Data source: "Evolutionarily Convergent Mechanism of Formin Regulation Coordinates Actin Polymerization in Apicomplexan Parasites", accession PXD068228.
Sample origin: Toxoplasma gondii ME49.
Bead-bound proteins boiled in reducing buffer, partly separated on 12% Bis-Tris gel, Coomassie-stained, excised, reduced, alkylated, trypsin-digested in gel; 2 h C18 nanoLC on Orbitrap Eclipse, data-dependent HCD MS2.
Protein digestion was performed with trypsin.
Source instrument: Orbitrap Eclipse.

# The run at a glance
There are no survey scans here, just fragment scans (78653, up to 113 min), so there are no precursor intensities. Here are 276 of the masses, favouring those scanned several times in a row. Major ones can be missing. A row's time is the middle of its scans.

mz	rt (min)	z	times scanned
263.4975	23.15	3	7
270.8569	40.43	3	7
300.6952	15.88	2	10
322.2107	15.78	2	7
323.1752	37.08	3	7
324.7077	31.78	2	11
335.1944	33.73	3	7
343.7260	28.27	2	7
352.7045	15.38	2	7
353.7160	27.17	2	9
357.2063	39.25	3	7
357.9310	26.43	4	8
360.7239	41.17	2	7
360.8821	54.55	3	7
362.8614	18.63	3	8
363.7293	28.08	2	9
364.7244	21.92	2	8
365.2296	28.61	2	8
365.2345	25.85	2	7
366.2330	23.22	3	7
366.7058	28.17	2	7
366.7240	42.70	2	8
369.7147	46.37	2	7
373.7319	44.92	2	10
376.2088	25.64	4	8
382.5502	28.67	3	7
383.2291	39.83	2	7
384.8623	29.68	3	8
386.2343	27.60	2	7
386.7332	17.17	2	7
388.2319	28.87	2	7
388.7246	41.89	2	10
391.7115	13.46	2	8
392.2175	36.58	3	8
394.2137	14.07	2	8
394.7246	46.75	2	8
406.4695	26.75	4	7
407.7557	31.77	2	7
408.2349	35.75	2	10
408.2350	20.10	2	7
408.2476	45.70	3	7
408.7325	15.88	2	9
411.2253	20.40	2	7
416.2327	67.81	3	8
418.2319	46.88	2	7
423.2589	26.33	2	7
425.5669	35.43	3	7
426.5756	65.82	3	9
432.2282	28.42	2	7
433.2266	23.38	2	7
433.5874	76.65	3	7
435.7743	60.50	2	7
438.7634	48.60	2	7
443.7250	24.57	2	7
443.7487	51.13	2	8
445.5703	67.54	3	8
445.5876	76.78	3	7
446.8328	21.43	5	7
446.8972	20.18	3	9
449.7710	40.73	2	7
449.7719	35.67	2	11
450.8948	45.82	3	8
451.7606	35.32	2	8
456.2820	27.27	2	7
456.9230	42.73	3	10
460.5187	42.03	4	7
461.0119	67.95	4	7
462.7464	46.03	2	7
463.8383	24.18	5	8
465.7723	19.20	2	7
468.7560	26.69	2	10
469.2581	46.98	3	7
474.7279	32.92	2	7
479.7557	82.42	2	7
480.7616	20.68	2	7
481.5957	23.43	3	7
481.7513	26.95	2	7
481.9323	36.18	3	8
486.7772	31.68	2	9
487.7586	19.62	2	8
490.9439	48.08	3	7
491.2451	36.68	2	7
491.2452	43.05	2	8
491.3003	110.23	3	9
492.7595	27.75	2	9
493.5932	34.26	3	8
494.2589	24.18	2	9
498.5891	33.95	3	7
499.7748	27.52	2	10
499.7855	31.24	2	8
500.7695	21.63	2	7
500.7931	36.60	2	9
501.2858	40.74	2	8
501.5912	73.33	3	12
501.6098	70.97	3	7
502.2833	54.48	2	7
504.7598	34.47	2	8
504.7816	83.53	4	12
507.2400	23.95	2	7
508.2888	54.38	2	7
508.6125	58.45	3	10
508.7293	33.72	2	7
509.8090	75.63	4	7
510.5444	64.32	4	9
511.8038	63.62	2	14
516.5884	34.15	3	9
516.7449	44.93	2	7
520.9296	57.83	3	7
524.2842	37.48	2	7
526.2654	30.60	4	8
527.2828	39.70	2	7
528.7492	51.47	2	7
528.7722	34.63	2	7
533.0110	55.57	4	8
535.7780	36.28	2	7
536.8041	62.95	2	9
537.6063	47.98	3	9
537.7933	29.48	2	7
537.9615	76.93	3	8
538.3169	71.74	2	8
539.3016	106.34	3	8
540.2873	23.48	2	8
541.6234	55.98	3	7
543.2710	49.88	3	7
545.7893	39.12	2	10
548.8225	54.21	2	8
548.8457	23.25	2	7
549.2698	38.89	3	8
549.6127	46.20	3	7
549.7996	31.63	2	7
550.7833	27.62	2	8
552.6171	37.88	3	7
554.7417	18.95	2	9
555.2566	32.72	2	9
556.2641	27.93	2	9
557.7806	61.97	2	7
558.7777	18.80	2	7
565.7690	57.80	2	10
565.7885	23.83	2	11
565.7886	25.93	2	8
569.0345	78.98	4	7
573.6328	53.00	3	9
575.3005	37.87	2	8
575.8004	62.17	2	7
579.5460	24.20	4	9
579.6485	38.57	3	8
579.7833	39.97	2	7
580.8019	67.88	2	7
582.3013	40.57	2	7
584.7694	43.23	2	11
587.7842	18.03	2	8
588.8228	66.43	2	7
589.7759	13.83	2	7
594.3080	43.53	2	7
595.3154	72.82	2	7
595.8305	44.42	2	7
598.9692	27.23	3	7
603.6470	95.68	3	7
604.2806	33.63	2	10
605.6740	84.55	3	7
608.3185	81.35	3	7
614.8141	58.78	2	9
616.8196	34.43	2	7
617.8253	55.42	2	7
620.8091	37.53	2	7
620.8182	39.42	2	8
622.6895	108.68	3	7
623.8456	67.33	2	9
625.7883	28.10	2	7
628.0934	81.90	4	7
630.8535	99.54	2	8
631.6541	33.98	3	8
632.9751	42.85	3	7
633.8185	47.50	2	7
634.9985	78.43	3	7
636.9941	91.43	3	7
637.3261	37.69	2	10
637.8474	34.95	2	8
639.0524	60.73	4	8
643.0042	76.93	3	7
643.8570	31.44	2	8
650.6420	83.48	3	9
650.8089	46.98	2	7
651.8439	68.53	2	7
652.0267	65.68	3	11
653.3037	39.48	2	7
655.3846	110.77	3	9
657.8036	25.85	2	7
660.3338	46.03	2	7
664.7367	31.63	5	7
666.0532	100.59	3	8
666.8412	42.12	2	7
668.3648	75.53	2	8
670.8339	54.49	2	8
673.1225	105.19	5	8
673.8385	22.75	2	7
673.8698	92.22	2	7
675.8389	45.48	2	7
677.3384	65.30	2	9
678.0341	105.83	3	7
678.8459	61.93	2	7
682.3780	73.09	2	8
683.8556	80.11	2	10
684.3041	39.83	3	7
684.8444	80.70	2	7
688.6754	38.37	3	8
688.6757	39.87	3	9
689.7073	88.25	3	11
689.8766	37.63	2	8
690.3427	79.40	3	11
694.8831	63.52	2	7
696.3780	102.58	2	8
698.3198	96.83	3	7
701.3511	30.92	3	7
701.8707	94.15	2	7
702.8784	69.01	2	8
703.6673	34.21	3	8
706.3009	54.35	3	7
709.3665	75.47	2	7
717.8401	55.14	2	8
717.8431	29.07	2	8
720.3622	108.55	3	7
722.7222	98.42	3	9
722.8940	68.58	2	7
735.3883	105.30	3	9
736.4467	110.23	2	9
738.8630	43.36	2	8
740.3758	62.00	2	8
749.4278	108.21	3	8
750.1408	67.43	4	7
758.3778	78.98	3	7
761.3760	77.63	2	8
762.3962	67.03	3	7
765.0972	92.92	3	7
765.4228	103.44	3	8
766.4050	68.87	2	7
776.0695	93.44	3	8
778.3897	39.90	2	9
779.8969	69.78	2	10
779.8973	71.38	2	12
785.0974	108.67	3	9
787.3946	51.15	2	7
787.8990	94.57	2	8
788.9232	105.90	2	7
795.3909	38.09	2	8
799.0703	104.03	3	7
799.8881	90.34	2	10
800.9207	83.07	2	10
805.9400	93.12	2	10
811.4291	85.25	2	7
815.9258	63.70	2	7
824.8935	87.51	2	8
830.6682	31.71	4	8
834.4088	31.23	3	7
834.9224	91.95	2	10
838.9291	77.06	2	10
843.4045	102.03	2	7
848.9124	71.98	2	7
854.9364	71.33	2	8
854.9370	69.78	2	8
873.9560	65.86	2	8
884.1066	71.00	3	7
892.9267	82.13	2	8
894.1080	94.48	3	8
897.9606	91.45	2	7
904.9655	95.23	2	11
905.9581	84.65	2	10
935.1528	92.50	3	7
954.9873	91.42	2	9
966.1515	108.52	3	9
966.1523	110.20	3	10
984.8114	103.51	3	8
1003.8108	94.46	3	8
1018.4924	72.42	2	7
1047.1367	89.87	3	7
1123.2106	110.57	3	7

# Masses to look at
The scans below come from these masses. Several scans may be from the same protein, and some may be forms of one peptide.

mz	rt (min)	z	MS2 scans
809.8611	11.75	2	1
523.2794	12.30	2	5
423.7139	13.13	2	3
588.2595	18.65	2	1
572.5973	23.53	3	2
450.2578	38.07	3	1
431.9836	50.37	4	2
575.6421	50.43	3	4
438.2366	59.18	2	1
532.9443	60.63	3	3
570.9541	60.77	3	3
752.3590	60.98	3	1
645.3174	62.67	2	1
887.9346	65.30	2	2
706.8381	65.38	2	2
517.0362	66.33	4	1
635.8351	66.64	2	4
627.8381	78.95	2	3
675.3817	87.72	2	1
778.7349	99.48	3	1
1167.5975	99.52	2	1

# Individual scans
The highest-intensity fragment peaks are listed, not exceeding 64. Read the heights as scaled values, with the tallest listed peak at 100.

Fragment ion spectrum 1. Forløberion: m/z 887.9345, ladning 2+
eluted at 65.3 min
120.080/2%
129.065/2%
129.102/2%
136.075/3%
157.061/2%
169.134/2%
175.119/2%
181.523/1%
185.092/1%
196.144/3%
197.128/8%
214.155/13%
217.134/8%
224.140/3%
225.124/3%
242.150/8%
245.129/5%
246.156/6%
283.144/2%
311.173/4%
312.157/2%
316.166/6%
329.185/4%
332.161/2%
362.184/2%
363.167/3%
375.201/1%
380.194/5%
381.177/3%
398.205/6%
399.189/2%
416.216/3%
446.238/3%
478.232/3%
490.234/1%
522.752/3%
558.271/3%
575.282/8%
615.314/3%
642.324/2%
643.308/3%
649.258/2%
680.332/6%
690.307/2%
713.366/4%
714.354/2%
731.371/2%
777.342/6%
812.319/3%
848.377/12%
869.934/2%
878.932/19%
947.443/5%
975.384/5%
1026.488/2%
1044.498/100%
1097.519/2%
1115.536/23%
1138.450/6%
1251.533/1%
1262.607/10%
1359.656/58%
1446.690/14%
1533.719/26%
What each peak is: 120.080 (immonium F), 169.134 (int(PV-CO)), 175.119 (y(1)), 185.092 (int(SP)), 197.128 (int(PV)), 214.155 (a(2)), 217.134 (int(PF-CO)), 224.140 (b(2)-H2O), 225.124 (b(2)-NH3), 242.150 (b(2)), 245.129 (int(PF)), 246.156 (y(2)), 311.173 (b(3)-H2O), 312.157 (b(3)-NH3), 316.166 (int(PFA)), 329.185 (b(3)), 332.161 (int(SPF)), 375.201 (y(3)), 398.205 (b(4)-H2O), 399.189 (b(4)-NH3), 416.216 (b(4)), 446.238 (y(4)), 522.752 (y(10)++), 558.271 (y(11)++), 575.282 (y(5)), 642.324 (b(6)-H2O), 643.308 (b(6)-NH3), 680.332 (y(13)++), 690.307 (y(6)), 713.366 (b(7)-H2O), 714.354 (b(7)-NH3), 731.371 (b(7)), 777.342 (y(7)), 848.377 (y(8)), 878.932 (p-H2O++), 947.443 (y(9)), 1026.488 (y(10)-H2O), 1044.498 (y(10)), 1097.519 (y(11)-H2O), 1115.536 (y(11)), 1262.607 (y(12)), 1359.656 (y(13)), 1446.690 (y(14)), 1533.719 (y(15))
Likeliest peptide: QLSSPFAPVASDEAEAR, probability 0.99
From: Transmembrane 9 superfamily member (TGME49_283730, S8FBC1)

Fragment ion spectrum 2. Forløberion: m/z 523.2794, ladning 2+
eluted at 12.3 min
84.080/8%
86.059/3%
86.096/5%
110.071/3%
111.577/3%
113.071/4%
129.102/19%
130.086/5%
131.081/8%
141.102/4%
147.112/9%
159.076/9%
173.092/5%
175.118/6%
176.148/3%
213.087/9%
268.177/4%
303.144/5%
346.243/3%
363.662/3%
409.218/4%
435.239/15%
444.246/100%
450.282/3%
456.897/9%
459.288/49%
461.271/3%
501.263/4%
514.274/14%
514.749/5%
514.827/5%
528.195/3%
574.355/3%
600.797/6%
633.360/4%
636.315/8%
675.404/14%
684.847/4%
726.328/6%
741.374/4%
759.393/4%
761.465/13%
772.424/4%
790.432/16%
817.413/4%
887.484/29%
What each peak is: 84.080 (immonium K-NH3), 86.096 (immonium L/I), 129.102 (y(1)-H2O), 130.086 (y(1)-NH3), 131.081 (a(2)), 147.112 (y(1)), 159.076 (b(2)), 213.087 (int(PD)), 346.243 (y(3)), 435.239 (y(8)-H2O++), 444.246 (y(8)++), 461.271 (y(4)), 514.274 (p-H2O++), 574.355 (y(5)), 675.404 (y(6)), 772.424 (y(7)-H2O), 790.432 (y(7)), 887.484 (y(8))
Likeliest peptide: GTPDTIDKAK, probability 0.99
From: Domain K-type RNA binding proteins family protein (TGME49_235930, A0A125YQ54)

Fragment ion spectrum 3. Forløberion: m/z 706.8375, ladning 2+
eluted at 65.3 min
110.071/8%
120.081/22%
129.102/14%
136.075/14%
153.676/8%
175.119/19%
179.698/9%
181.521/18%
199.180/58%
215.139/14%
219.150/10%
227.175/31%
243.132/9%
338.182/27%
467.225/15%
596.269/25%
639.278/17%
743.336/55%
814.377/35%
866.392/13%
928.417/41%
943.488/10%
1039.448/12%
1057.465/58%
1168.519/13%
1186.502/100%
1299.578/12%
What each peak is: 120.081 (immonium F), 136.075 (immonium Y), 175.119 (y(1)), 199.180 (a(2)), 215.139 (int(LE-CO)), 227.175 (b(2)), 243.132 (int(LE)), 338.182 (y(2)), 467.225 (y(3)), 596.269 (y(4)), 743.336 (y(5)), 814.377 (y(6)), 928.417 (y(7)), 1039.448 (y(8)-H2O), 1057.465 (y(8)), 1186.502 (y(9)), 1299.578 (y(10))
Likeliest peptide: LLEENAFEEYR, probability 0.99
From: Transmembrane protein (TGME49_292360, S8F0K6)

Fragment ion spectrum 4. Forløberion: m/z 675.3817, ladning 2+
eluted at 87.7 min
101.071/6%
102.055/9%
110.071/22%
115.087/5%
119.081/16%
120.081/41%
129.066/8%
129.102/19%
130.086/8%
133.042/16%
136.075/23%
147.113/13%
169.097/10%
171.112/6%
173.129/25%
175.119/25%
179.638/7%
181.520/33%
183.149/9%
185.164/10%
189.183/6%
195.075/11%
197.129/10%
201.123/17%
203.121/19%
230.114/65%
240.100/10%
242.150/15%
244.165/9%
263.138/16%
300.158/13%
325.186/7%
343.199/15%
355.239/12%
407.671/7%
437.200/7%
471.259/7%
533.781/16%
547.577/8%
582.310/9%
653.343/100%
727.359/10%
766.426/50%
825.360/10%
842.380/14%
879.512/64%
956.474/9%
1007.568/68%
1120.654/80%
What each peak is: 101.071 (immonium Q), 120.081 (immonium F), 136.075 (immonium Y), 175.119 (y(1)), 230.114 (b(2)), 242.150 (int(QL)), 325.186 (b(3)-H2O), 343.199 (b(3)), 471.259 (b(4)), 653.343 (y(5)), 766.426 (y(6)), 879.512 (y(7)), 1007.568 (y(8)), 1120.654 (y(9))
Likeliest peptide: TQLQLLPFYAR, probability 0.99
From: MIF4G domain-containing protein (TGME49_246040, S8G996)

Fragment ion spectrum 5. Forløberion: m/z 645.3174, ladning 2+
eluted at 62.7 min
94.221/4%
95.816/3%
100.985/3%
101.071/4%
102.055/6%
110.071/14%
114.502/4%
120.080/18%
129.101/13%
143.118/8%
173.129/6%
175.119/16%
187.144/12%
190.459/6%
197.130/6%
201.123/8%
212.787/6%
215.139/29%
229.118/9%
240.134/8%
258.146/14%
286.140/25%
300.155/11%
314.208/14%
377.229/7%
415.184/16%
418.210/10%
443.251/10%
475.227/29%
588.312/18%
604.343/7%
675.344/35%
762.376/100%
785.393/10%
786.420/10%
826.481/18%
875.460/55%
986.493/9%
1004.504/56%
What each peak is: 102.055 (immonium E), 173.129 (int(LS-CO)), 175.119 (y(1)), 201.123 (int(LS)), 258.146 (a(3)), 286.140 (b(3)), 300.155 (int(GIE)), 415.184 (b(4)), 418.210 (y(4)), 443.251 (int(IELS)), 475.227 (y(5)), 588.312 (y(6)), 675.344 (y(7)), 762.376 (y(8)), 875.460 (y(9)), 986.493 (y(10)-H2O), 1004.504 (y(10))
Likeliest peptide: DGIELSSLGGEGR, probability 0.90
From: Transmembrane 9 superfamily member (TGME49_283730, S8FBC1)

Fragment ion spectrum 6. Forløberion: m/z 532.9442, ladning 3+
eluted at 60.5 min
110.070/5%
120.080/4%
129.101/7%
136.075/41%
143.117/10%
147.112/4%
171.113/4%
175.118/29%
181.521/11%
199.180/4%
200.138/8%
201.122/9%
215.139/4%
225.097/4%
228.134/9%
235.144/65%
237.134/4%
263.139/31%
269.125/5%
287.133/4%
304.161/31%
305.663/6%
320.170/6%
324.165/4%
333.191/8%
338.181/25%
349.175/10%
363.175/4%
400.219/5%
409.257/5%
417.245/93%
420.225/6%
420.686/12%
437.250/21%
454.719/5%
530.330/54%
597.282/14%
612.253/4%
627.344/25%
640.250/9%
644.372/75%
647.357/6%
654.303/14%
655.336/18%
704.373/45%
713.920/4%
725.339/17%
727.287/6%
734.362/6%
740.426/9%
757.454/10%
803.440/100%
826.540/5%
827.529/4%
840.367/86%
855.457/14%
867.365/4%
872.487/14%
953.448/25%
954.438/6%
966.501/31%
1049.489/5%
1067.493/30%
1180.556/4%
What each peak is: 110.070 (immonium H), 175.118 (y(1)), 200.138 (int(LN-CO)), 201.122 (b(2)), 225.097 (int(SH)), 228.134 (int(LN)), 237.134 (int(HV)), 287.133 (y(2)-NH3), 304.161 (y(2)), 320.170 (b(3)-H2O), 324.165 (int(SHV)), 338.181 (b(3)), 363.175 (b(7)++), 400.219 (y(3)-NH3), 409.257 (a(4)), 417.245 (y(3)), 420.686 (b(8)++), 437.250 (b(4)), 530.330 (y(4)), 597.282 (b(5)), 627.344 (y(5)-NH3), 644.372 (y(5)), 654.303 (b(6)), 725.339 (b(7)), 740.426 (y(6)-NH3), 757.454 (y(6)), 840.367 (b(8)), 855.457 (y(7)-NH3), 872.487 (y(7)), 953.448 (b(9)), 1049.489 (b(10)-H2O), 1067.493 (b(10))
Likeliest peptide: LSHVC(+57.02)GADLNILER, probability 0.99
From: Domain K-type RNA binding proteins family protein (TGME49_235930, A0A125YQ54)
Probable co-eluting peptide: VYVGNLSWK, 2+, precursor 533.29. Ions: 147.112 (y(1)), 263.139 (b(2)), 333.191 (y(2)), 420.225 (y(3)), 704.373 (y(6)), 803.440 (y(7)), 966.501 (y(8))

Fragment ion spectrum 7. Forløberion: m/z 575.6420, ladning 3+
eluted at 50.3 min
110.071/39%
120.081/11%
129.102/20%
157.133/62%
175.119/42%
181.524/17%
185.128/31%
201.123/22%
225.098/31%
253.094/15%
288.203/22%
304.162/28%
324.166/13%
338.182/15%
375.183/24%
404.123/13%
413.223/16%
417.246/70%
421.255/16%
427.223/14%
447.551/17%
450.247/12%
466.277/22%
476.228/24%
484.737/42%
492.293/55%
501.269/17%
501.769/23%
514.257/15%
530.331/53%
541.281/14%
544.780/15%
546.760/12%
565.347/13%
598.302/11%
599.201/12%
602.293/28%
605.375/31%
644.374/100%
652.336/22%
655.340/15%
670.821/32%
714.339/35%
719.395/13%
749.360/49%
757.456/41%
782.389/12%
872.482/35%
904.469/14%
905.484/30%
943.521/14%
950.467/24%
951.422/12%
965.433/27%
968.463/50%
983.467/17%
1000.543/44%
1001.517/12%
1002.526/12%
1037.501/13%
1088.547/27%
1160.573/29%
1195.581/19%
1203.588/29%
Compared with scan 6, this peptide measures about 128.09 Da heavier. Shared peaks include that scan's y(1), y(2), y(3), y(4), y(5), y(6) and y(7). Moved by the same mass, divided by the ion's charge: that scan's b(3) to 466.277 (b(4) here), b(4) to 565.347 (b(5) here), b(6) to 782.389 (b(7) here), b(7)++ to 427.223 (b(8)++ here), b(8) to 968.463 (b(9) here).
What each peak is: 110.071 (immonium H), 175.119 (y(1)), 201.123 (int(LS)), 225.098 (int(SH)), 304.162 (y(2)), 324.166 (int(SHV)), 338.182 (int(LSH)), 404.123 (int(C(+57.02)GAD)), 417.246 (y(3)), 427.223 (b(8)++), 466.277 (b(4)), 476.228 (b(9)-NH3++), 484.737 (b(9)++), 530.331 (y(4)), 541.281 (b(10)++), 565.347 (b(5)), 598.302 (b(11)++), 644.374 (y(5)), 757.456 (y(6)), 782.389 (b(7)), 872.482 (y(7)), 943.521 (y(8)), 968.463 (b(9)), 1000.543 (y(9)), 1160.573 (y(10)), 1195.581 (b(11))
Likeliest peptide: KLSHVC(+57.02)GADLNILER, probability 0.99
From: Domain K-type RNA binding proteins family protein (TGME49_235930, A0A125YQ54)

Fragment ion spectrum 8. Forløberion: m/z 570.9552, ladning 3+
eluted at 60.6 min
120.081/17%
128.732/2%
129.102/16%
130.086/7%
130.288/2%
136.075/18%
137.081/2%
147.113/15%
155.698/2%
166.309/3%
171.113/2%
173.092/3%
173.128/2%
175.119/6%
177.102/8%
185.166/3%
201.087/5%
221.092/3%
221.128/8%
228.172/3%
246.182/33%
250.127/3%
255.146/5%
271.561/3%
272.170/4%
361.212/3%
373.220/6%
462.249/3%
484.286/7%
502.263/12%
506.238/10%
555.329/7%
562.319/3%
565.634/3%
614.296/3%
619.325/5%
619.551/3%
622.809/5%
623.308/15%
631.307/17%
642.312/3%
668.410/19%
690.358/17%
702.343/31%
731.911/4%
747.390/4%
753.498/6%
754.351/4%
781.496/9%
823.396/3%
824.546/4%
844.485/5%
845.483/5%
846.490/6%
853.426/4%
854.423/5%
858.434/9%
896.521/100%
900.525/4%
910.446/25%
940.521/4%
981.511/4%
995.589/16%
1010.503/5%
What each peak is: 120.081 (immonium F), 136.075 (immonium Y), 175.119 (y(1)), 255.146 (y(2)-NH3), 272.170 (y(2)), 373.220 (y(3)), 502.263 (y(4)), 506.238 (b(4)), 619.325 (b(5)), 631.307 (y(5)), 690.358 (b(6)), 702.343 (y(6)), 853.426 (b(7)), 858.434 (y(8)), 910.446 (b(8))
Likeliest peptide: SRFDIAYGVAEETPR, probability 0.99
From: Transmembrane 9 superfamily member (TGME49_283730, S8FBC1)

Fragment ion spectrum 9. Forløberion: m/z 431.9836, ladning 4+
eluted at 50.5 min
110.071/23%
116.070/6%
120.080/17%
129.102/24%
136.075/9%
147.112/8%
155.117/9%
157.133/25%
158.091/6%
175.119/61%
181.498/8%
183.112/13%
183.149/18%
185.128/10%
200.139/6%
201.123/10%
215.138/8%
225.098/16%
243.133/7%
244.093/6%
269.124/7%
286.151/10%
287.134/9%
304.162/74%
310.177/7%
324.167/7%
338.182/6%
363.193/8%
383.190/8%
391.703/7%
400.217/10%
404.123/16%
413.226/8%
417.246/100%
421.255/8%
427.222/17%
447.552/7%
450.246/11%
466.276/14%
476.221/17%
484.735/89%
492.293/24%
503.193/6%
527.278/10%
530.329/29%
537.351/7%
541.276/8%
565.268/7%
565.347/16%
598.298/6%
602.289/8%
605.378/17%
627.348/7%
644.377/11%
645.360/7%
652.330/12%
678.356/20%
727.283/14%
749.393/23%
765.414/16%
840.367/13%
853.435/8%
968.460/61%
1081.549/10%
The same neutral mass as scan 7, at another charge and at about the same time. The peaks in common include that scan's b(9)++, b(10)++, b(11)++, y(1), y(2), y(3), y(4) and y(5).
What each peak is: 110.071 (immonium H), 158.091 (y(1)-NH3), 175.119 (y(1)), 183.112 (int(LS-H2O)), 201.123 (int(LS)), 215.138 (int(LE-CO)), 225.098 (int(SH)), 243.133 (int(LE)), 244.093 (int(GAD)), 286.151 (y(2)-H2O), 287.134 (y(2)-NH3), 304.162 (y(2)), 324.167 (int(SHV)), 338.182 (int(LSH)), 363.193 (b(6)++), 383.190 (b(7)-NH3++), 391.703 (b(7)++), 400.217 (y(3)-NH3), 404.123 (int(C(+57.02)GAD)), 417.246 (y(3)), 427.222 (b(8)++), 466.276 (b(4)), 476.221 (b(9)-NH3++), 484.735 (b(9)++), 530.329 (y(4)), 537.351 (a(5)), 541.276 (b(10)++), 565.347 (b(5)), 598.298 (b(11)++), 627.348 (y(5)-NH3), 644.377 (y(5)), 853.435 (b(8)), 968.460 (b(9)), 1081.549 (b(10))
Likeliest peptide: KLSHVC(+57.02)GADLNILER, probability 0.99
From: Domain K-type RNA binding proteins family protein (TGME49_235930, A0A125YQ54)

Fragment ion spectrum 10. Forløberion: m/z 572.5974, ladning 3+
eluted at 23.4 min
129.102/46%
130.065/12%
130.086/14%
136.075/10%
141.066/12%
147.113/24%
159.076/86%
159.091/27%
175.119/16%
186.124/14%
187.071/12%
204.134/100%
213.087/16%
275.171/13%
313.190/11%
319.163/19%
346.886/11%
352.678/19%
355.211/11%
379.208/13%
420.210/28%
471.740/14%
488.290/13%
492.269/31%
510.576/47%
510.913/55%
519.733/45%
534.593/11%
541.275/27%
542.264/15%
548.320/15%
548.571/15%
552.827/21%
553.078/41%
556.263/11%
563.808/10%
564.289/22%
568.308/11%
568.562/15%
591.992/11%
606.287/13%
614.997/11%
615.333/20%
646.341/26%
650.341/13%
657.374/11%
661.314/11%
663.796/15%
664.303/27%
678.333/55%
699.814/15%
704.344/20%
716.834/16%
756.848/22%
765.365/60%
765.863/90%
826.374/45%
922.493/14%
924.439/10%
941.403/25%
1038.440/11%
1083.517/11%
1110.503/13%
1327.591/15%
What each peak is: 129.102 (y(1)-H2O), 130.086 (y(1)-NH3), 136.075 (immonium Y), 147.113 (y(1)), 159.076 (a(2)), 159.091 (immonium W), 186.124 (y(2)-H2O), 187.071 (b(2)), 204.134 (y(2)), 213.087 (int(PD)), 319.163 (y(3)), 355.211 (int(PTR)), 420.210 (y(4)), 492.269 (int(PTRH)), 510.576 (y(13)+++), 510.913 (y(13)+++ isotope), 519.733 (y(9)++), 541.275 (b(5)), 606.287 (y(5)), 650.341 (a(6)), 661.314 (b(6)-NH3), 678.333 (b(6)), 704.344 (int(PTRHPD)), 716.834 (y(12)++), 756.848 (y(13)-NH3++), 765.365 (y(13)++), 765.863 (y(13)++ isotope), 826.374 (y(7)), 941.403 (y(8)), 1038.440 (y(9)), 1110.503 (b(10))
Likeliest peptide: DAPTRHPDGYWTDGK, probability 0.99
From: Domain K-type RNA binding proteins family protein (TGME49_235930, A0A125YQ54)

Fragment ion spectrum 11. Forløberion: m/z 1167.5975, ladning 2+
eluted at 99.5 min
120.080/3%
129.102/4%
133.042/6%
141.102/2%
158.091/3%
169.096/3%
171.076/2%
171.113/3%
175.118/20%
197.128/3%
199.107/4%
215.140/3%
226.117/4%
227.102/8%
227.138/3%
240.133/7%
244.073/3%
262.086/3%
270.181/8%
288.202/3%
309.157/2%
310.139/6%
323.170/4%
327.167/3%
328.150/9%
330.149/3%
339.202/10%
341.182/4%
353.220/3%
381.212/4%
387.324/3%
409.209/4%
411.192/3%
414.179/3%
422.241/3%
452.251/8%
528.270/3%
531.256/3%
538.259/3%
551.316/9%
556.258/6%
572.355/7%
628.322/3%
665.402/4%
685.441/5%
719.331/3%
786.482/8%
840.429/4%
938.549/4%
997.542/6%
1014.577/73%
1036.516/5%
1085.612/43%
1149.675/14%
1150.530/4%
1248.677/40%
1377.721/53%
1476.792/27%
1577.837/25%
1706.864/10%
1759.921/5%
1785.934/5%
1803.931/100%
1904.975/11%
What each peak is: 133.042 (immonium C(cam)), 141.102 (int(AP-CO)), 158.091 (y(1)-NH3), 169.096 (int(AP)), 171.113 (b(2)), 175.118 (y(1)), 197.128 (int(TL-H2O)), 199.107 (int(TP)), 215.140 (int(TL)), 227.102 (int(PE)), 262.086 (int(C(+57.02)T)), 270.181 (b(3)), 288.202 (y(2)), 310.139 (int(TPE-H2O)), 328.150 (int(TPE)), 330.149 (int(PMT)), 531.256 (b(5)), 556.258 (int(PETVE)), 572.355 (y(5)), 628.322 (b(6)), 685.441 (y(6)), 786.482 (y(7)), 997.542 (y(9)-NH3), 1014.577 (y(9)), 1085.612 (y(10)), 1248.677 (y(11)), 1377.721 (y(12)), 1476.792 (y(13)), 1577.837 (y(14)), 1706.864 (y(15)), 1785.934 (y(16)-H2O), 1803.931 (y(16)), 1904.975 (y(17))
Likeliest peptide: LGVC(+57.02)TPETVEYAPMTLGQVLR, probability 0.99
From: Transmembrane 9 superfamily member (TGME49_283730, S8FBC1)

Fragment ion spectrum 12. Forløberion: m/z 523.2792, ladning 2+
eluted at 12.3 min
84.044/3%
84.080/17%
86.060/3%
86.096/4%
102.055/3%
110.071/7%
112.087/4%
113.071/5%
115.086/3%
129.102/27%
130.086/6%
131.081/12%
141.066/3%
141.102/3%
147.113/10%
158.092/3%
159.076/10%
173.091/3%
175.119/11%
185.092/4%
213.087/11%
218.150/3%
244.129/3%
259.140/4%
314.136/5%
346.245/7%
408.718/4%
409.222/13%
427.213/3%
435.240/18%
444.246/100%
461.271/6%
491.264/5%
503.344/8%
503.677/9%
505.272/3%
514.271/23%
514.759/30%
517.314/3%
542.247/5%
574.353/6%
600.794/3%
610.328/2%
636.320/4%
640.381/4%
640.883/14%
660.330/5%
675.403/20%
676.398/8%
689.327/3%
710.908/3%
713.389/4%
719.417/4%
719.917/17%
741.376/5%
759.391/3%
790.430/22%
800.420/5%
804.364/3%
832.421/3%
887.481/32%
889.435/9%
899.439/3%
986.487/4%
Same precursor as scan 2 and at about the same time. Recurring here: that scan's y(1), y(3), y(4), y(5), y(6), y(7), y(8) and y(8)++.
What each peak is: 84.080 (immonium K-NH3), 86.096 (immonium L/I), 129.102 (y(1)-H2O), 130.086 (y(1)-NH3), 131.081 (a(2)), 141.066 (b(2)-H2O), 147.113 (y(1)), 159.076 (b(2)), 185.092 (int(PD-CO)), 213.087 (int(PD)), 218.150 (y(2)), 244.129 (int(DK)), 314.136 (int(TPD)), 346.245 (y(3)), 435.240 (y(8)-H2O++), 444.246 (y(8)++), 461.271 (y(4)), 514.271 (p-H2O++), 542.247 (int(PDTID)), 574.353 (y(5)), 675.403 (y(6)), 790.430 (y(7)), 887.481 (y(8)), 899.439 (b(9))
Likeliest peptide: GTPDTIDKAK, probability 0.99
From: Domain K-type RNA binding proteins family protein (TGME49_235930, A0A125YQ54)

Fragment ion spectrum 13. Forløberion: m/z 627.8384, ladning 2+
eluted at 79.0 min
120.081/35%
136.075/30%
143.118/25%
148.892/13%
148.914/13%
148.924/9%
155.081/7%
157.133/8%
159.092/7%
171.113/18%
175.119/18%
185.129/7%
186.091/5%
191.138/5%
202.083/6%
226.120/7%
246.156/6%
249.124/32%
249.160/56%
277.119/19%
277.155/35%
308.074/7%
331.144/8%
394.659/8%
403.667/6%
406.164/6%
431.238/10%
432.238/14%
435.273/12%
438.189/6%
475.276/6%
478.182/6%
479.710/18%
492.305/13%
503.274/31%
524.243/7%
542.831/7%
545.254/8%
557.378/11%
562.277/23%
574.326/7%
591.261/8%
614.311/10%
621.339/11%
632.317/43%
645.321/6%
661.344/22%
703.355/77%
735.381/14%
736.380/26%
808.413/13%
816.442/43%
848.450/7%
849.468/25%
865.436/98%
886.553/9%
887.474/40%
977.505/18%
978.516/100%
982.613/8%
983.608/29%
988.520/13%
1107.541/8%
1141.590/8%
What each peak is: 120.081 (immonium F), 136.075 (immonium Y), 175.119 (y(1)), 249.160 (a(2)), 277.155 (b(2)), 431.238 (y(3)), 545.254 (y(4)-NH3), 562.277 (y(4)), 661.344 (y(5)), 808.413 (y(6)), 865.436 (y(7)), 978.516 (y(8)), 1141.590 (y(9))
Likeliest peptide: LYIGFVMQQR, probability 0.99
From: Domain K-type RNA binding proteins family protein (TGME49_235930, A0A125YQ54)

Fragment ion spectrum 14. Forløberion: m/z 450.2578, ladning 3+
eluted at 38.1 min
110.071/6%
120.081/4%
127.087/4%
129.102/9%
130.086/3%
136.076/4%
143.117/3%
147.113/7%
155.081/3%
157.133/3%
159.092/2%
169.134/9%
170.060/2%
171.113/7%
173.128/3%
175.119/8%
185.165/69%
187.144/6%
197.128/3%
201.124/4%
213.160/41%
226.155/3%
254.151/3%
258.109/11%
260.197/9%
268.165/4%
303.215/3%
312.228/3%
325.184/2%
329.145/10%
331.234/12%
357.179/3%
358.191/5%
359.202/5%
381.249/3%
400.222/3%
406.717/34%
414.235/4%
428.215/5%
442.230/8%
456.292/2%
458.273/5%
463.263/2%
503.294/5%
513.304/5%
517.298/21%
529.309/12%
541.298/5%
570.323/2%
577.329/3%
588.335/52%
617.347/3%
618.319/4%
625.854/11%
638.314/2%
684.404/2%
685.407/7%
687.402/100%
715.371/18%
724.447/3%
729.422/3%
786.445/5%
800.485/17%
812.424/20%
What each peak is: 129.102 (a(2)), 175.119 (y(1)), 226.155 (a(3)), 254.151 (b(3)), 268.165 (int(PVA)), 303.215 (y(2)), 358.191 (y(6)++), 381.249 (int(PVAL)), 406.717 (y(7)++), 463.263 (y(8)++), 503.294 (y(4)), 588.335 (y(11)-NH3++), 618.319 (y(5)), 638.314 (int(PPDAEK)), 715.371 (y(6)), 812.424 (y(7))
Likeliest peptide: VGPVALPPDAEKR, probability 0.99
From: Domain K-type RNA binding proteins family protein (TGME49_235930, A0A125YQ54)
Probable co-eluting peptide: VLVAGEALK, 2+, precursor 450.28. Ions: 147.113 (y(1)), 213.160 (b(2)), 260.197 (y(2)), 312.228 (b(3)), 331.234 (y(3)), 517.298 (y(5)), 687.402 (y(7)), 800.485 (y(8))

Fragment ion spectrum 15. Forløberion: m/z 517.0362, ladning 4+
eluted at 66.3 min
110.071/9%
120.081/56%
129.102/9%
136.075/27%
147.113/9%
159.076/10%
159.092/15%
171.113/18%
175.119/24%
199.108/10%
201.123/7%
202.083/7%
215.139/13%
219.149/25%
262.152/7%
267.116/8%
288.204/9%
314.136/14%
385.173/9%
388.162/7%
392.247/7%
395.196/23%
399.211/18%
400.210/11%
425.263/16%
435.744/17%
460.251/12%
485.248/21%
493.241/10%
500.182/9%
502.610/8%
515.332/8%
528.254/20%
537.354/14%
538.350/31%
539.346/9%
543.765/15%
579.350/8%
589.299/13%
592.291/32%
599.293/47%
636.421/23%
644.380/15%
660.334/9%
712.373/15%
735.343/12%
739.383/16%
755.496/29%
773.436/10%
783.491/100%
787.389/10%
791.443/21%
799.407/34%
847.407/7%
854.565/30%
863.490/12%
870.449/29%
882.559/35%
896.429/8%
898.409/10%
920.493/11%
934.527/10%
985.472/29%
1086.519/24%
What each peak is: 110.071 (immonium H), 120.081 (immonium F), 159.076 (int(AS)), 171.113 (int(AV)), 175.119 (y(1)), 199.108 (int(PT)), 201.123 (int(SL)), 219.149 (a(2)), 262.152 (y(2)), 314.136 (int(PTD)), 385.173 (int(PTDA)), 392.247 (b(7)++), 395.196 (y(11)+++), 399.211 (y(3)), 400.210 (y(7)++), 493.241 (y(9)++), 528.254 (y(4)), 543.765 (y(10)++), 579.350 (int(PLAVPT)), 592.291 (y(11)++), 599.293 (y(5)), 712.373 (y(6)), 755.496 (a(7)), 783.491 (b(7)), 799.407 (y(7)), 854.565 (a(8)), 870.449 (y(8)), 882.559 (b(8)), 985.472 (y(9)), 1086.519 (y(10))
Likeliest peptide: FVVRPLAVPTDASLAEHSR, probability 0.99
From: MIF4G domain-containing protein (TGME49_246040, S8G996)

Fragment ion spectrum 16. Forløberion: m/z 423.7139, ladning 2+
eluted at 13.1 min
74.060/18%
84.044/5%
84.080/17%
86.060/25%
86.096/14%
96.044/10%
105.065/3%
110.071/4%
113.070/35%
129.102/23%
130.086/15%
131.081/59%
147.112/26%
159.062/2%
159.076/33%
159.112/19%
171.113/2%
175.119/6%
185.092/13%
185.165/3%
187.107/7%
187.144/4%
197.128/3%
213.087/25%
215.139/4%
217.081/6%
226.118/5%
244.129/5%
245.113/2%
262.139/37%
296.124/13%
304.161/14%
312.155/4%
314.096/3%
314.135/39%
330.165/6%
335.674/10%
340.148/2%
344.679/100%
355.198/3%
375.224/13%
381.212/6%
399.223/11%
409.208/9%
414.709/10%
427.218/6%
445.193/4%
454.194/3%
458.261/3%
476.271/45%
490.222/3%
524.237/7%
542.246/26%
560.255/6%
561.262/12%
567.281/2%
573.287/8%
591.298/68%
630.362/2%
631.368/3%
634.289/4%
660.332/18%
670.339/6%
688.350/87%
Relative to scan 12, this peptide measures about 199.13 Da lighter. Shared peaks include scan 12's b(2) and y(1). Moved by the same mass: scan 12's y(4) to 262.139 (y(2) here), y(5) to 375.224 (y(3) here), y(6) to 476.271 (y(4) here), y(7) to 591.298 (y(5) here), y(8) to 688.350 (y(6) here).
What each peak is: 74.060 (immonium T), 84.080 (immonium K-NH3), 86.096 (immonium L/I), 129.102 (y(1)-H2O), 130.086 (y(1)-NH3), 131.081 (a(2)), 147.112 (y(1)), 159.076 (b(2)), 185.092 (int(PD-CO)), 187.144 (int(TI-CO)), 197.128 (int(TI-H2O)), 213.087 (int(PD)), 215.139 (int(TI)), 217.081 (int(DT)), 244.129 (y(2)-H2O), 245.113 (y(2)-NH3), 262.139 (y(2)), 296.124 (int(TPD-H2O)), 312.155 (int(DTI-H2O)), 314.135 (int(TPD)), 330.165 (int(DTI)), 335.674 (y(6)-H2O++), 344.679 (y(6)++), 375.224 (y(3)), 414.709 (p-H2O++), 427.218 (int(PDTI)), 445.193 (int(DTID)), 454.194 (b(5)-H2O), 458.261 (y(4)-H2O), 476.271 (y(4)), 542.246 (int(PDTID)), 567.281 (b(6)-H2O), 573.287 (y(5)-H2O), 591.298 (y(5)), 670.339 (y(6)-H2O), 688.350 (y(6))
Likeliest peptide: GTPDTIDK, probability 0.99
From: Domain K-type RNA binding proteins family protein (TGME49_235930, A0A125YQ54)

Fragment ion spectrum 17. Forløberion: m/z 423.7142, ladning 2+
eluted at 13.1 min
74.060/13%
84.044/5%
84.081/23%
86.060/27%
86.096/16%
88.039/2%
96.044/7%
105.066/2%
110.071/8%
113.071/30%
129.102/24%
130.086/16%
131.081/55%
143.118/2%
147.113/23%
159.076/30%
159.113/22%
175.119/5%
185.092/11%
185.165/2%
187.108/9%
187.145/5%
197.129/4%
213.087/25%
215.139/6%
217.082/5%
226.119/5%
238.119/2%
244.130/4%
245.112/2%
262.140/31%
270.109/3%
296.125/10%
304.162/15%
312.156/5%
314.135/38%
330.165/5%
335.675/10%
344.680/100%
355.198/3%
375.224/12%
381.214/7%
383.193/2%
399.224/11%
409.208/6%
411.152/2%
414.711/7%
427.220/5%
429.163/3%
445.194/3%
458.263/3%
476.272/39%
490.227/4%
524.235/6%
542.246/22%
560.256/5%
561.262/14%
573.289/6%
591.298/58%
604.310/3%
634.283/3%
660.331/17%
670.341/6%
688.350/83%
Same precursor as scan 16 and at about the same time. Shared peaks include scan 16's b(2), y(1), y(2), y(3), y(4), y(5), y(6) and y(6)++.
What each peak is: 74.060 (immonium T), 84.081 (immonium K-NH3), 86.096 (immonium L/I), 88.039 (immonium D), 129.102 (y(1)-H2O), 130.086 (y(1)-NH3), 131.081 (a(2)), 147.113 (y(1)), 159.076 (b(2)), 185.092 (int(PD-CO)), 187.145 (int(TI-CO)), 197.129 (int(TI-H2O)), 213.087 (int(PD)), 215.139 (int(TI)), 217.082 (int(DT)), 238.119 (b(3)-H2O), 244.130 (y(2)-H2O), 245.112 (y(2)-NH3), 262.140 (y(2)), 296.125 (int(TPD-H2O)), 312.156 (int(DTI-H2O)), 314.135 (int(TPD)), 330.165 (int(DTI)), 335.675 (y(6)-H2O++), 344.680 (y(6)++), 375.224 (y(3)), 414.711 (p-H2O++), 427.220 (int(PDTI)), 445.194 (int(DTID)), 458.263 (y(4)-H2O), 476.272 (y(4)), 542.246 (int(PDTID)), 573.289 (y(5)-H2O), 591.298 (y(5)), 670.341 (y(6)-H2O), 688.350 (y(6))
Likeliest peptide: GTPDTIDK, probability 0.99
From: Domain K-type RNA binding proteins family protein (TGME49_235930, A0A125YQ54)

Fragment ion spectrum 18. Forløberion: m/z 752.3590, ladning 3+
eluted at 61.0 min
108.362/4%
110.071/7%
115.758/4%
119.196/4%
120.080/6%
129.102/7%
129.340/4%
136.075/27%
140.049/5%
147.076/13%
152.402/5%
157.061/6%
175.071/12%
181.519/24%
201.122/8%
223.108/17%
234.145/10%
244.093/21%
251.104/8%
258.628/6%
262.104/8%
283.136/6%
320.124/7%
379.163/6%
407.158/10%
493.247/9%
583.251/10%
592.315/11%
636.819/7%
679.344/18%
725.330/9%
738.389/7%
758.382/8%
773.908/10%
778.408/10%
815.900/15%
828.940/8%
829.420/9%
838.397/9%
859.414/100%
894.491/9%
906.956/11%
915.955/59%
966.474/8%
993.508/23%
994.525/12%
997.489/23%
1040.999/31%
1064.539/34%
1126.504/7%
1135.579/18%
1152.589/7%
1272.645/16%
What each peak is: 110.071 (immonium H), 129.102 (y(1)-H2O), 136.075 (immonium Y), 147.076 (a(2)), 157.061 (b(2)-H2O), 175.071 (b(2)), 201.122 (int(LS)), 223.108 (int(SY-CO)), 234.145 (y(2)), 244.093 (b(3)-H2O), 251.104 (int(SY)), 262.104 (b(3)), 407.158 (b(4)-H2O), 493.247 (y(4)), 592.315 (y(5)), 636.819 (y(13)++), 679.344 (y(6)), 758.382 (y(16)++), 778.408 (y(7)), 815.900 (y(17)++), 859.414 (y(18)++), 906.956 (y(19)-H2O++), 915.955 (y(19)++), 993.508 (y(10)), 997.489 (y(20)++), 1040.999 (y(21)++), 1064.539 (y(11)), 1135.579 (y(12)), 1272.645 (y(13))
Likeliest peptide: SSSYLSDATAHAAGSAVSVC(+57.02)VSK, probability 0.99
From: Transmembrane 9 superfamily member (TGME49_283730, S8FBC1)

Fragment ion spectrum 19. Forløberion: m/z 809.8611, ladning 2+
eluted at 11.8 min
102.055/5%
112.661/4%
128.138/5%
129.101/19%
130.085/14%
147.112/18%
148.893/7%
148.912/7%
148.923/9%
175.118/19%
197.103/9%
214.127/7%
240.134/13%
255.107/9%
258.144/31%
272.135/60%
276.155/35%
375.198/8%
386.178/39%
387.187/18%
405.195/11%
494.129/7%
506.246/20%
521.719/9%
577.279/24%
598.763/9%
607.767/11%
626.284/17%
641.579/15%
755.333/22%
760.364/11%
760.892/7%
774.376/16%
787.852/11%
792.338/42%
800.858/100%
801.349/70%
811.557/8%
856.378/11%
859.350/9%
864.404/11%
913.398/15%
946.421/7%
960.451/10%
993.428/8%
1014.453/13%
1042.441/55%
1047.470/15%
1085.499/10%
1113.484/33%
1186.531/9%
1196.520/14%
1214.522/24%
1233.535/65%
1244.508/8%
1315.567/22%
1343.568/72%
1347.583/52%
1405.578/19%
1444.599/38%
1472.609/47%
What each peak is: 102.055 (immonium E), 129.101 (y(1)-H2O), 130.085 (y(1)-NH3), 147.112 (y(1)), 255.107 (b(2)-NH3), 258.144 (y(2)-H2O), 272.135 (b(2)), 276.155 (y(2)), 387.187 (y(3)-H2O), 405.195 (y(3)), 506.246 (y(4)), 521.719 (b(9)++), 577.279 (y(5)), 598.763 (b(11)-H2O++), 607.767 (b(11)++), 626.284 (b(5)), 755.333 (b(6)), 800.858 (p-H2O++), 801.349 (p-NH3++), 856.378 (b(7)), 864.404 (y(8)), 913.398 (b(8)), 993.428 (y(9)), 1042.441 (b(9)), 1113.484 (b(10)), 1186.531 (a(11)), 1196.520 (b(11)-H2O), 1214.522 (b(11)), 1315.567 (a(12)), 1343.568 (b(12)), 1347.583 (y(12)), 1444.599 (y(13)-H2O), 1472.609 (b(13))
Likeliest peptide: RDPQEETGEATEEK, probability 0.99
From: Transmembrane 9 superfamily member (TGME49_283730, S8FBC1)

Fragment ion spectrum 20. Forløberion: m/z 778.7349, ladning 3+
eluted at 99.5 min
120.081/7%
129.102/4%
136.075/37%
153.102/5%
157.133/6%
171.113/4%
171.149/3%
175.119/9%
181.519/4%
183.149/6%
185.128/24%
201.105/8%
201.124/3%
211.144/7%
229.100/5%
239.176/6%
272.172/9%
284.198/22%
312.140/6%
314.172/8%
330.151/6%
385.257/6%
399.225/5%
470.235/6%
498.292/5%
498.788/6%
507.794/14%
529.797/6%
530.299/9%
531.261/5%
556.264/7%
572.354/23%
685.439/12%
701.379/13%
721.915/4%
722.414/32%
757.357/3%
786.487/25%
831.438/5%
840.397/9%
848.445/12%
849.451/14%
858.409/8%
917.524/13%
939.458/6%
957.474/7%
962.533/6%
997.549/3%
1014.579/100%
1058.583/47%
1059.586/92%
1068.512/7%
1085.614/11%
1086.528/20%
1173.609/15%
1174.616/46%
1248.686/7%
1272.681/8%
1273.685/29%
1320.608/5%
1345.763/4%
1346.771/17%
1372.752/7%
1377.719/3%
The same neutral mass as scan 11, in a different charge state and at about the same time. Recurring here: scan 11's y(1), y(5), y(6), y(7), y(9), y(10), y(11) and y(12).
What each peak is: 136.075 (immonium Y), 153.102 (b(2)-H2O), 171.113 (b(2)), 175.119 (y(1)), 312.140 (int(PMT-H2O)), 330.151 (int(PMT)), 498.788 (y(9)-H2O++), 507.794 (y(9)++), 531.261 (b(5)), 556.264 (int(PETVE)), 572.354 (y(5)), 685.439 (y(6)), 757.357 (b(7)), 786.487 (y(7)), 840.397 (b(8)-H2O), 858.409 (b(8)), 917.524 (y(8)), 939.458 (b(9)-H2O), 957.474 (b(9)), 997.549 (y(9)-NH3), 1014.579 (y(9)), 1068.512 (b(10)-H2O), 1085.614 (y(10)), 1086.528 (b(10)), 1248.686 (y(11)), 1320.608 (b(12)), 1377.719 (y(12))
Likeliest peptide: LGVC(+57.02)TPETVEYAPMTLGQVLR, probability 0.99
From: Transmembrane 9 superfamily member (TGME49_283730, S8FBC1)

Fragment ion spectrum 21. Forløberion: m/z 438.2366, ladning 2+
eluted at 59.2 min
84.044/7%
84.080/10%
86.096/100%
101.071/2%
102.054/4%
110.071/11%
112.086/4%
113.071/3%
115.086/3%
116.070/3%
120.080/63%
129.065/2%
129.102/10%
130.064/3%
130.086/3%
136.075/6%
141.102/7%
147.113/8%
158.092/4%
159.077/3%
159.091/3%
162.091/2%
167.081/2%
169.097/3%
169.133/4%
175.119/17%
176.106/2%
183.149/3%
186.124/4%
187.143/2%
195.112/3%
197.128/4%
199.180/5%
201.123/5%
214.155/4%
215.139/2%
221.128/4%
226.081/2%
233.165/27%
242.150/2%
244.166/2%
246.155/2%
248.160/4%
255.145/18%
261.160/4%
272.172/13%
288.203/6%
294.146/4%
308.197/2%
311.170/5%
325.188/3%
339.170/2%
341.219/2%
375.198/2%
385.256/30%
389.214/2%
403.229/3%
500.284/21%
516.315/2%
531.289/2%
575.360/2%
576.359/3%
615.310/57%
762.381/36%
What each peak is: 86.096 (immonium L/I), 112.086 (immonium R-NH3), 120.080 (immonium F), 158.092 (y(1)-NH3), 175.119 (y(1)), 233.165 (a(2)), 255.145 (y(2)-NH3), 261.160 (b(2)), 272.172 (y(2)), 385.256 (y(3)), 500.284 (y(4)), 615.310 (y(5)), 762.381 (y(6))
Likeliest peptide: LFDDLPR, probability 0.99
From: Transmembrane protein (TGME49_292360, S8F0K6)

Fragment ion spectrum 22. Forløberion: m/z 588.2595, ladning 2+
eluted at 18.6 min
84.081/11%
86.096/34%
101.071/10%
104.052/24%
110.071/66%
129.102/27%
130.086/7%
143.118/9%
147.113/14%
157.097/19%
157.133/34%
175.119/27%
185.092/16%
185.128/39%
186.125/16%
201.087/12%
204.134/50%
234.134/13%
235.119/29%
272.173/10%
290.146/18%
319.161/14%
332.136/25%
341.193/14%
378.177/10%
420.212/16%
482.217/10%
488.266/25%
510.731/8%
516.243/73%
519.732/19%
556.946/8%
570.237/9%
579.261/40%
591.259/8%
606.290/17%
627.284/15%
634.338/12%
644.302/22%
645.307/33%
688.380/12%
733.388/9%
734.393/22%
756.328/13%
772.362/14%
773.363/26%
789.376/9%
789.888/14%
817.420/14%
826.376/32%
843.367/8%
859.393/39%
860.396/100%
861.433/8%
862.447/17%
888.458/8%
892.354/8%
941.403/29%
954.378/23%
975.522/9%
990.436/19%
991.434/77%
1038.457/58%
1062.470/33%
Relative to scan 10, this peptide measures about 540.27 Da lighter. The peaks in common include scan 10's y(2), y(3), y(4), y(5), y(7), y(8), y(9) and y(9)++. Shifted by that mass: that scan's b(10) to 570.237 (b(5) here).
What each peak is: 84.081 (immonium K-NH3), 110.071 (immonium H), 129.102 (y(1)-H2O), 130.086 (y(1)-NH3), 147.113 (y(1)), 186.125 (y(2)-H2O), 204.134 (y(2)), 235.119 (b(2)), 319.161 (y(3)), 332.136 (b(3)-H2O), 420.212 (y(4)), 510.731 (y(9)-H2O++), 519.732 (y(9)++), 570.237 (b(5)), 579.261 (p-H2O++), 606.290 (y(5)), 826.376 (y(7)), 941.403 (y(8)), 954.378 (b(8)-H2O), 1038.457 (y(9))
Likeliest peptide: HPDGYWTDGK, probability 0.99
From: Domain K-type RNA binding proteins family protein (TGME49_235930, A0A125YQ54)
Probable co-eluting peptide: LAMSQQPEDR, 2+, precursor 587.78. Ions: 175.119 (y(1)), 185.128 (b(2)), 290.146 (y(2)), 516.243 (y(4)), 644.302 (y(5)), 772.362 (y(6)), 859.393 (y(7)), 990.436 (y(8))

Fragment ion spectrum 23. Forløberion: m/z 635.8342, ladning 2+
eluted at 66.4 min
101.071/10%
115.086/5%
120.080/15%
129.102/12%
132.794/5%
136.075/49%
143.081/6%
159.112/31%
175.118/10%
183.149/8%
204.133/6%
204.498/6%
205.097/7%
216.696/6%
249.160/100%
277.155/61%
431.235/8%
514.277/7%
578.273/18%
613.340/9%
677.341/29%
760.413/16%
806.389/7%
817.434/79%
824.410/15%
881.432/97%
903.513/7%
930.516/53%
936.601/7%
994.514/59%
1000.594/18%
Against scan 13, this peptide measures about 15.99 Da heavier. Recurring here: that scan's b(2), y(1) and y(3). Moved by the same mass: that scan's y(4) to 578.273, y(5) to 677.341, y(6) to 824.410, y(7) to 881.432, y(8) to 994.514.
What each peak is: 101.071 (immonium Q), 120.080 (immonium F), 136.075 (immonium Y), 175.118 (y(1)), 205.097 (int(GF)), 249.160 (a(2)), 277.155 (b(2)), 431.235 (y(3)), 514.277 (y(4)-CH4SO), 578.273 (y(4)), 613.340 (y(5)-CH4SO), 677.341 (y(5)), 760.413 (y(6)-CH4SO), 817.434 (y(7)-CH4SO), 824.410 (y(6)), 881.432 (y(7)), 930.516 (y(8)-CH4SO), 994.514 (y(8))
Likeliest peptide: LYIGFVM(+15.99)QQR, probability 0.99
From: Domain K-type RNA binding proteins family protein (TGME49_235930, A0A125YQ54)

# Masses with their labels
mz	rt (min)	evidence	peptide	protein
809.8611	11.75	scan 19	RDPQEETGEATEEK	Transmembrane 9 superfamily member (S8FBC1)
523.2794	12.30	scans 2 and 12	GTPDTIDKAK	Domain K-type RNA binding proteins family protein (A0A125YQ54)
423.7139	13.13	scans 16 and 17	GTPDTIDK	Domain K-type RNA binding proteins family protein (A0A125YQ54)
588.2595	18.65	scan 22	HPDGYWTDGK	Domain K-type RNA binding proteins family protein (A0A125YQ54)
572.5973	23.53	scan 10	DAPTRHPDGYWTDGK	Domain K-type RNA binding proteins family protein (A0A125YQ54)
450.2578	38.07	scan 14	VGPVALPPDAEKR	Domain K-type RNA binding proteins family protein (A0A125YQ54)
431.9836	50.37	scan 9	KLSHVC(+57.02)GADLNILER	Domain K-type RNA binding proteins family protein (A0A125YQ54)
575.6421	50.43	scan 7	KLSHVC(+57.02)GADLNILER	Domain K-type RNA binding proteins family protein (A0A125YQ54)
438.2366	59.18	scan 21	LFDDLPR	Transmembrane protein (S8F0K6)
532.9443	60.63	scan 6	LSHVC(+57.02)GADLNILER	Domain K-type RNA binding proteins family protein (A0A125YQ54)
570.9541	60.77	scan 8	SRFDIAYGVAEETPR	Transmembrane 9 superfamily member (S8FBC1)
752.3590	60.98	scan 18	SSSYLSDATAHAAGSAVSVC(+57.02)VSK	Transmembrane 9 superfamily member (S8FBC1)
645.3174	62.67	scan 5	DGIELSSLGGEGR	Transmembrane 9 superfamily member (S8FBC1)
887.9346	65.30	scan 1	QLSSPFAPVASDEAEAR	Transmembrane 9 superfamily member (S8FBC1)
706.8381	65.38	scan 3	LLEENAFEEYR	Transmembrane protein (S8F0K6)
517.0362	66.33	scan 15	FVVRPLAVPTDASLAEHSR	MIF4G domain-containing protein (S8G996)
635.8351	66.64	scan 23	LYIGFVM(+15.99)QQR	Domain K-type RNA binding proteins family protein (A0A125YQ54)
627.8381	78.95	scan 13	LYIGFVMQQR	Domain K-type RNA binding proteins family protein (A0A125YQ54)
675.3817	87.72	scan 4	TQLQLLPFYAR	MIF4G domain-containing protein (S8G996)
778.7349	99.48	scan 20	LGVC(+57.02)TPETVEYAPMTLGQVLR	Transmembrane 9 superfamily member (S8FBC1)
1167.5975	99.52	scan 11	LGVC(+57.02)TPETVEYAPMTLGQVLR	Transmembrane 9 superfamily member (S8FBC1)

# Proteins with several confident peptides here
- Scans 1, 5, 8, 11, 18, 19 and 20: 6 peptides of Transmembrane 9 superfamily member (TGME49_283730, S8FBC1). These scans cover residues 3-15, 60-82, 99-119, 126-140, 187-200 and 272-288 of its 674 residues.
- Scans 2, 6, 7, 9, 10, 12, 13, 14, 16, 17, 22 and 23: 8 peptides of Domain K-type RNA binding proteins family protein (TGME49_235930, A0A125YQ54). These scans cover residues 96-110, 135-149 and 159-191 of its 570 residues.
- Scans 3 and 21: 2 peptides of Transmembrane protein (TGME49_292360, S8F0K6). These scans cover residues 741-758 of its 1062 residues.
- Scans 4 and 15: 2 peptides of MIF4G domain-containing protein (TGME49_246040, S8G996). These scans cover residues 705-715 and 1335-1353 of its 1433 residues.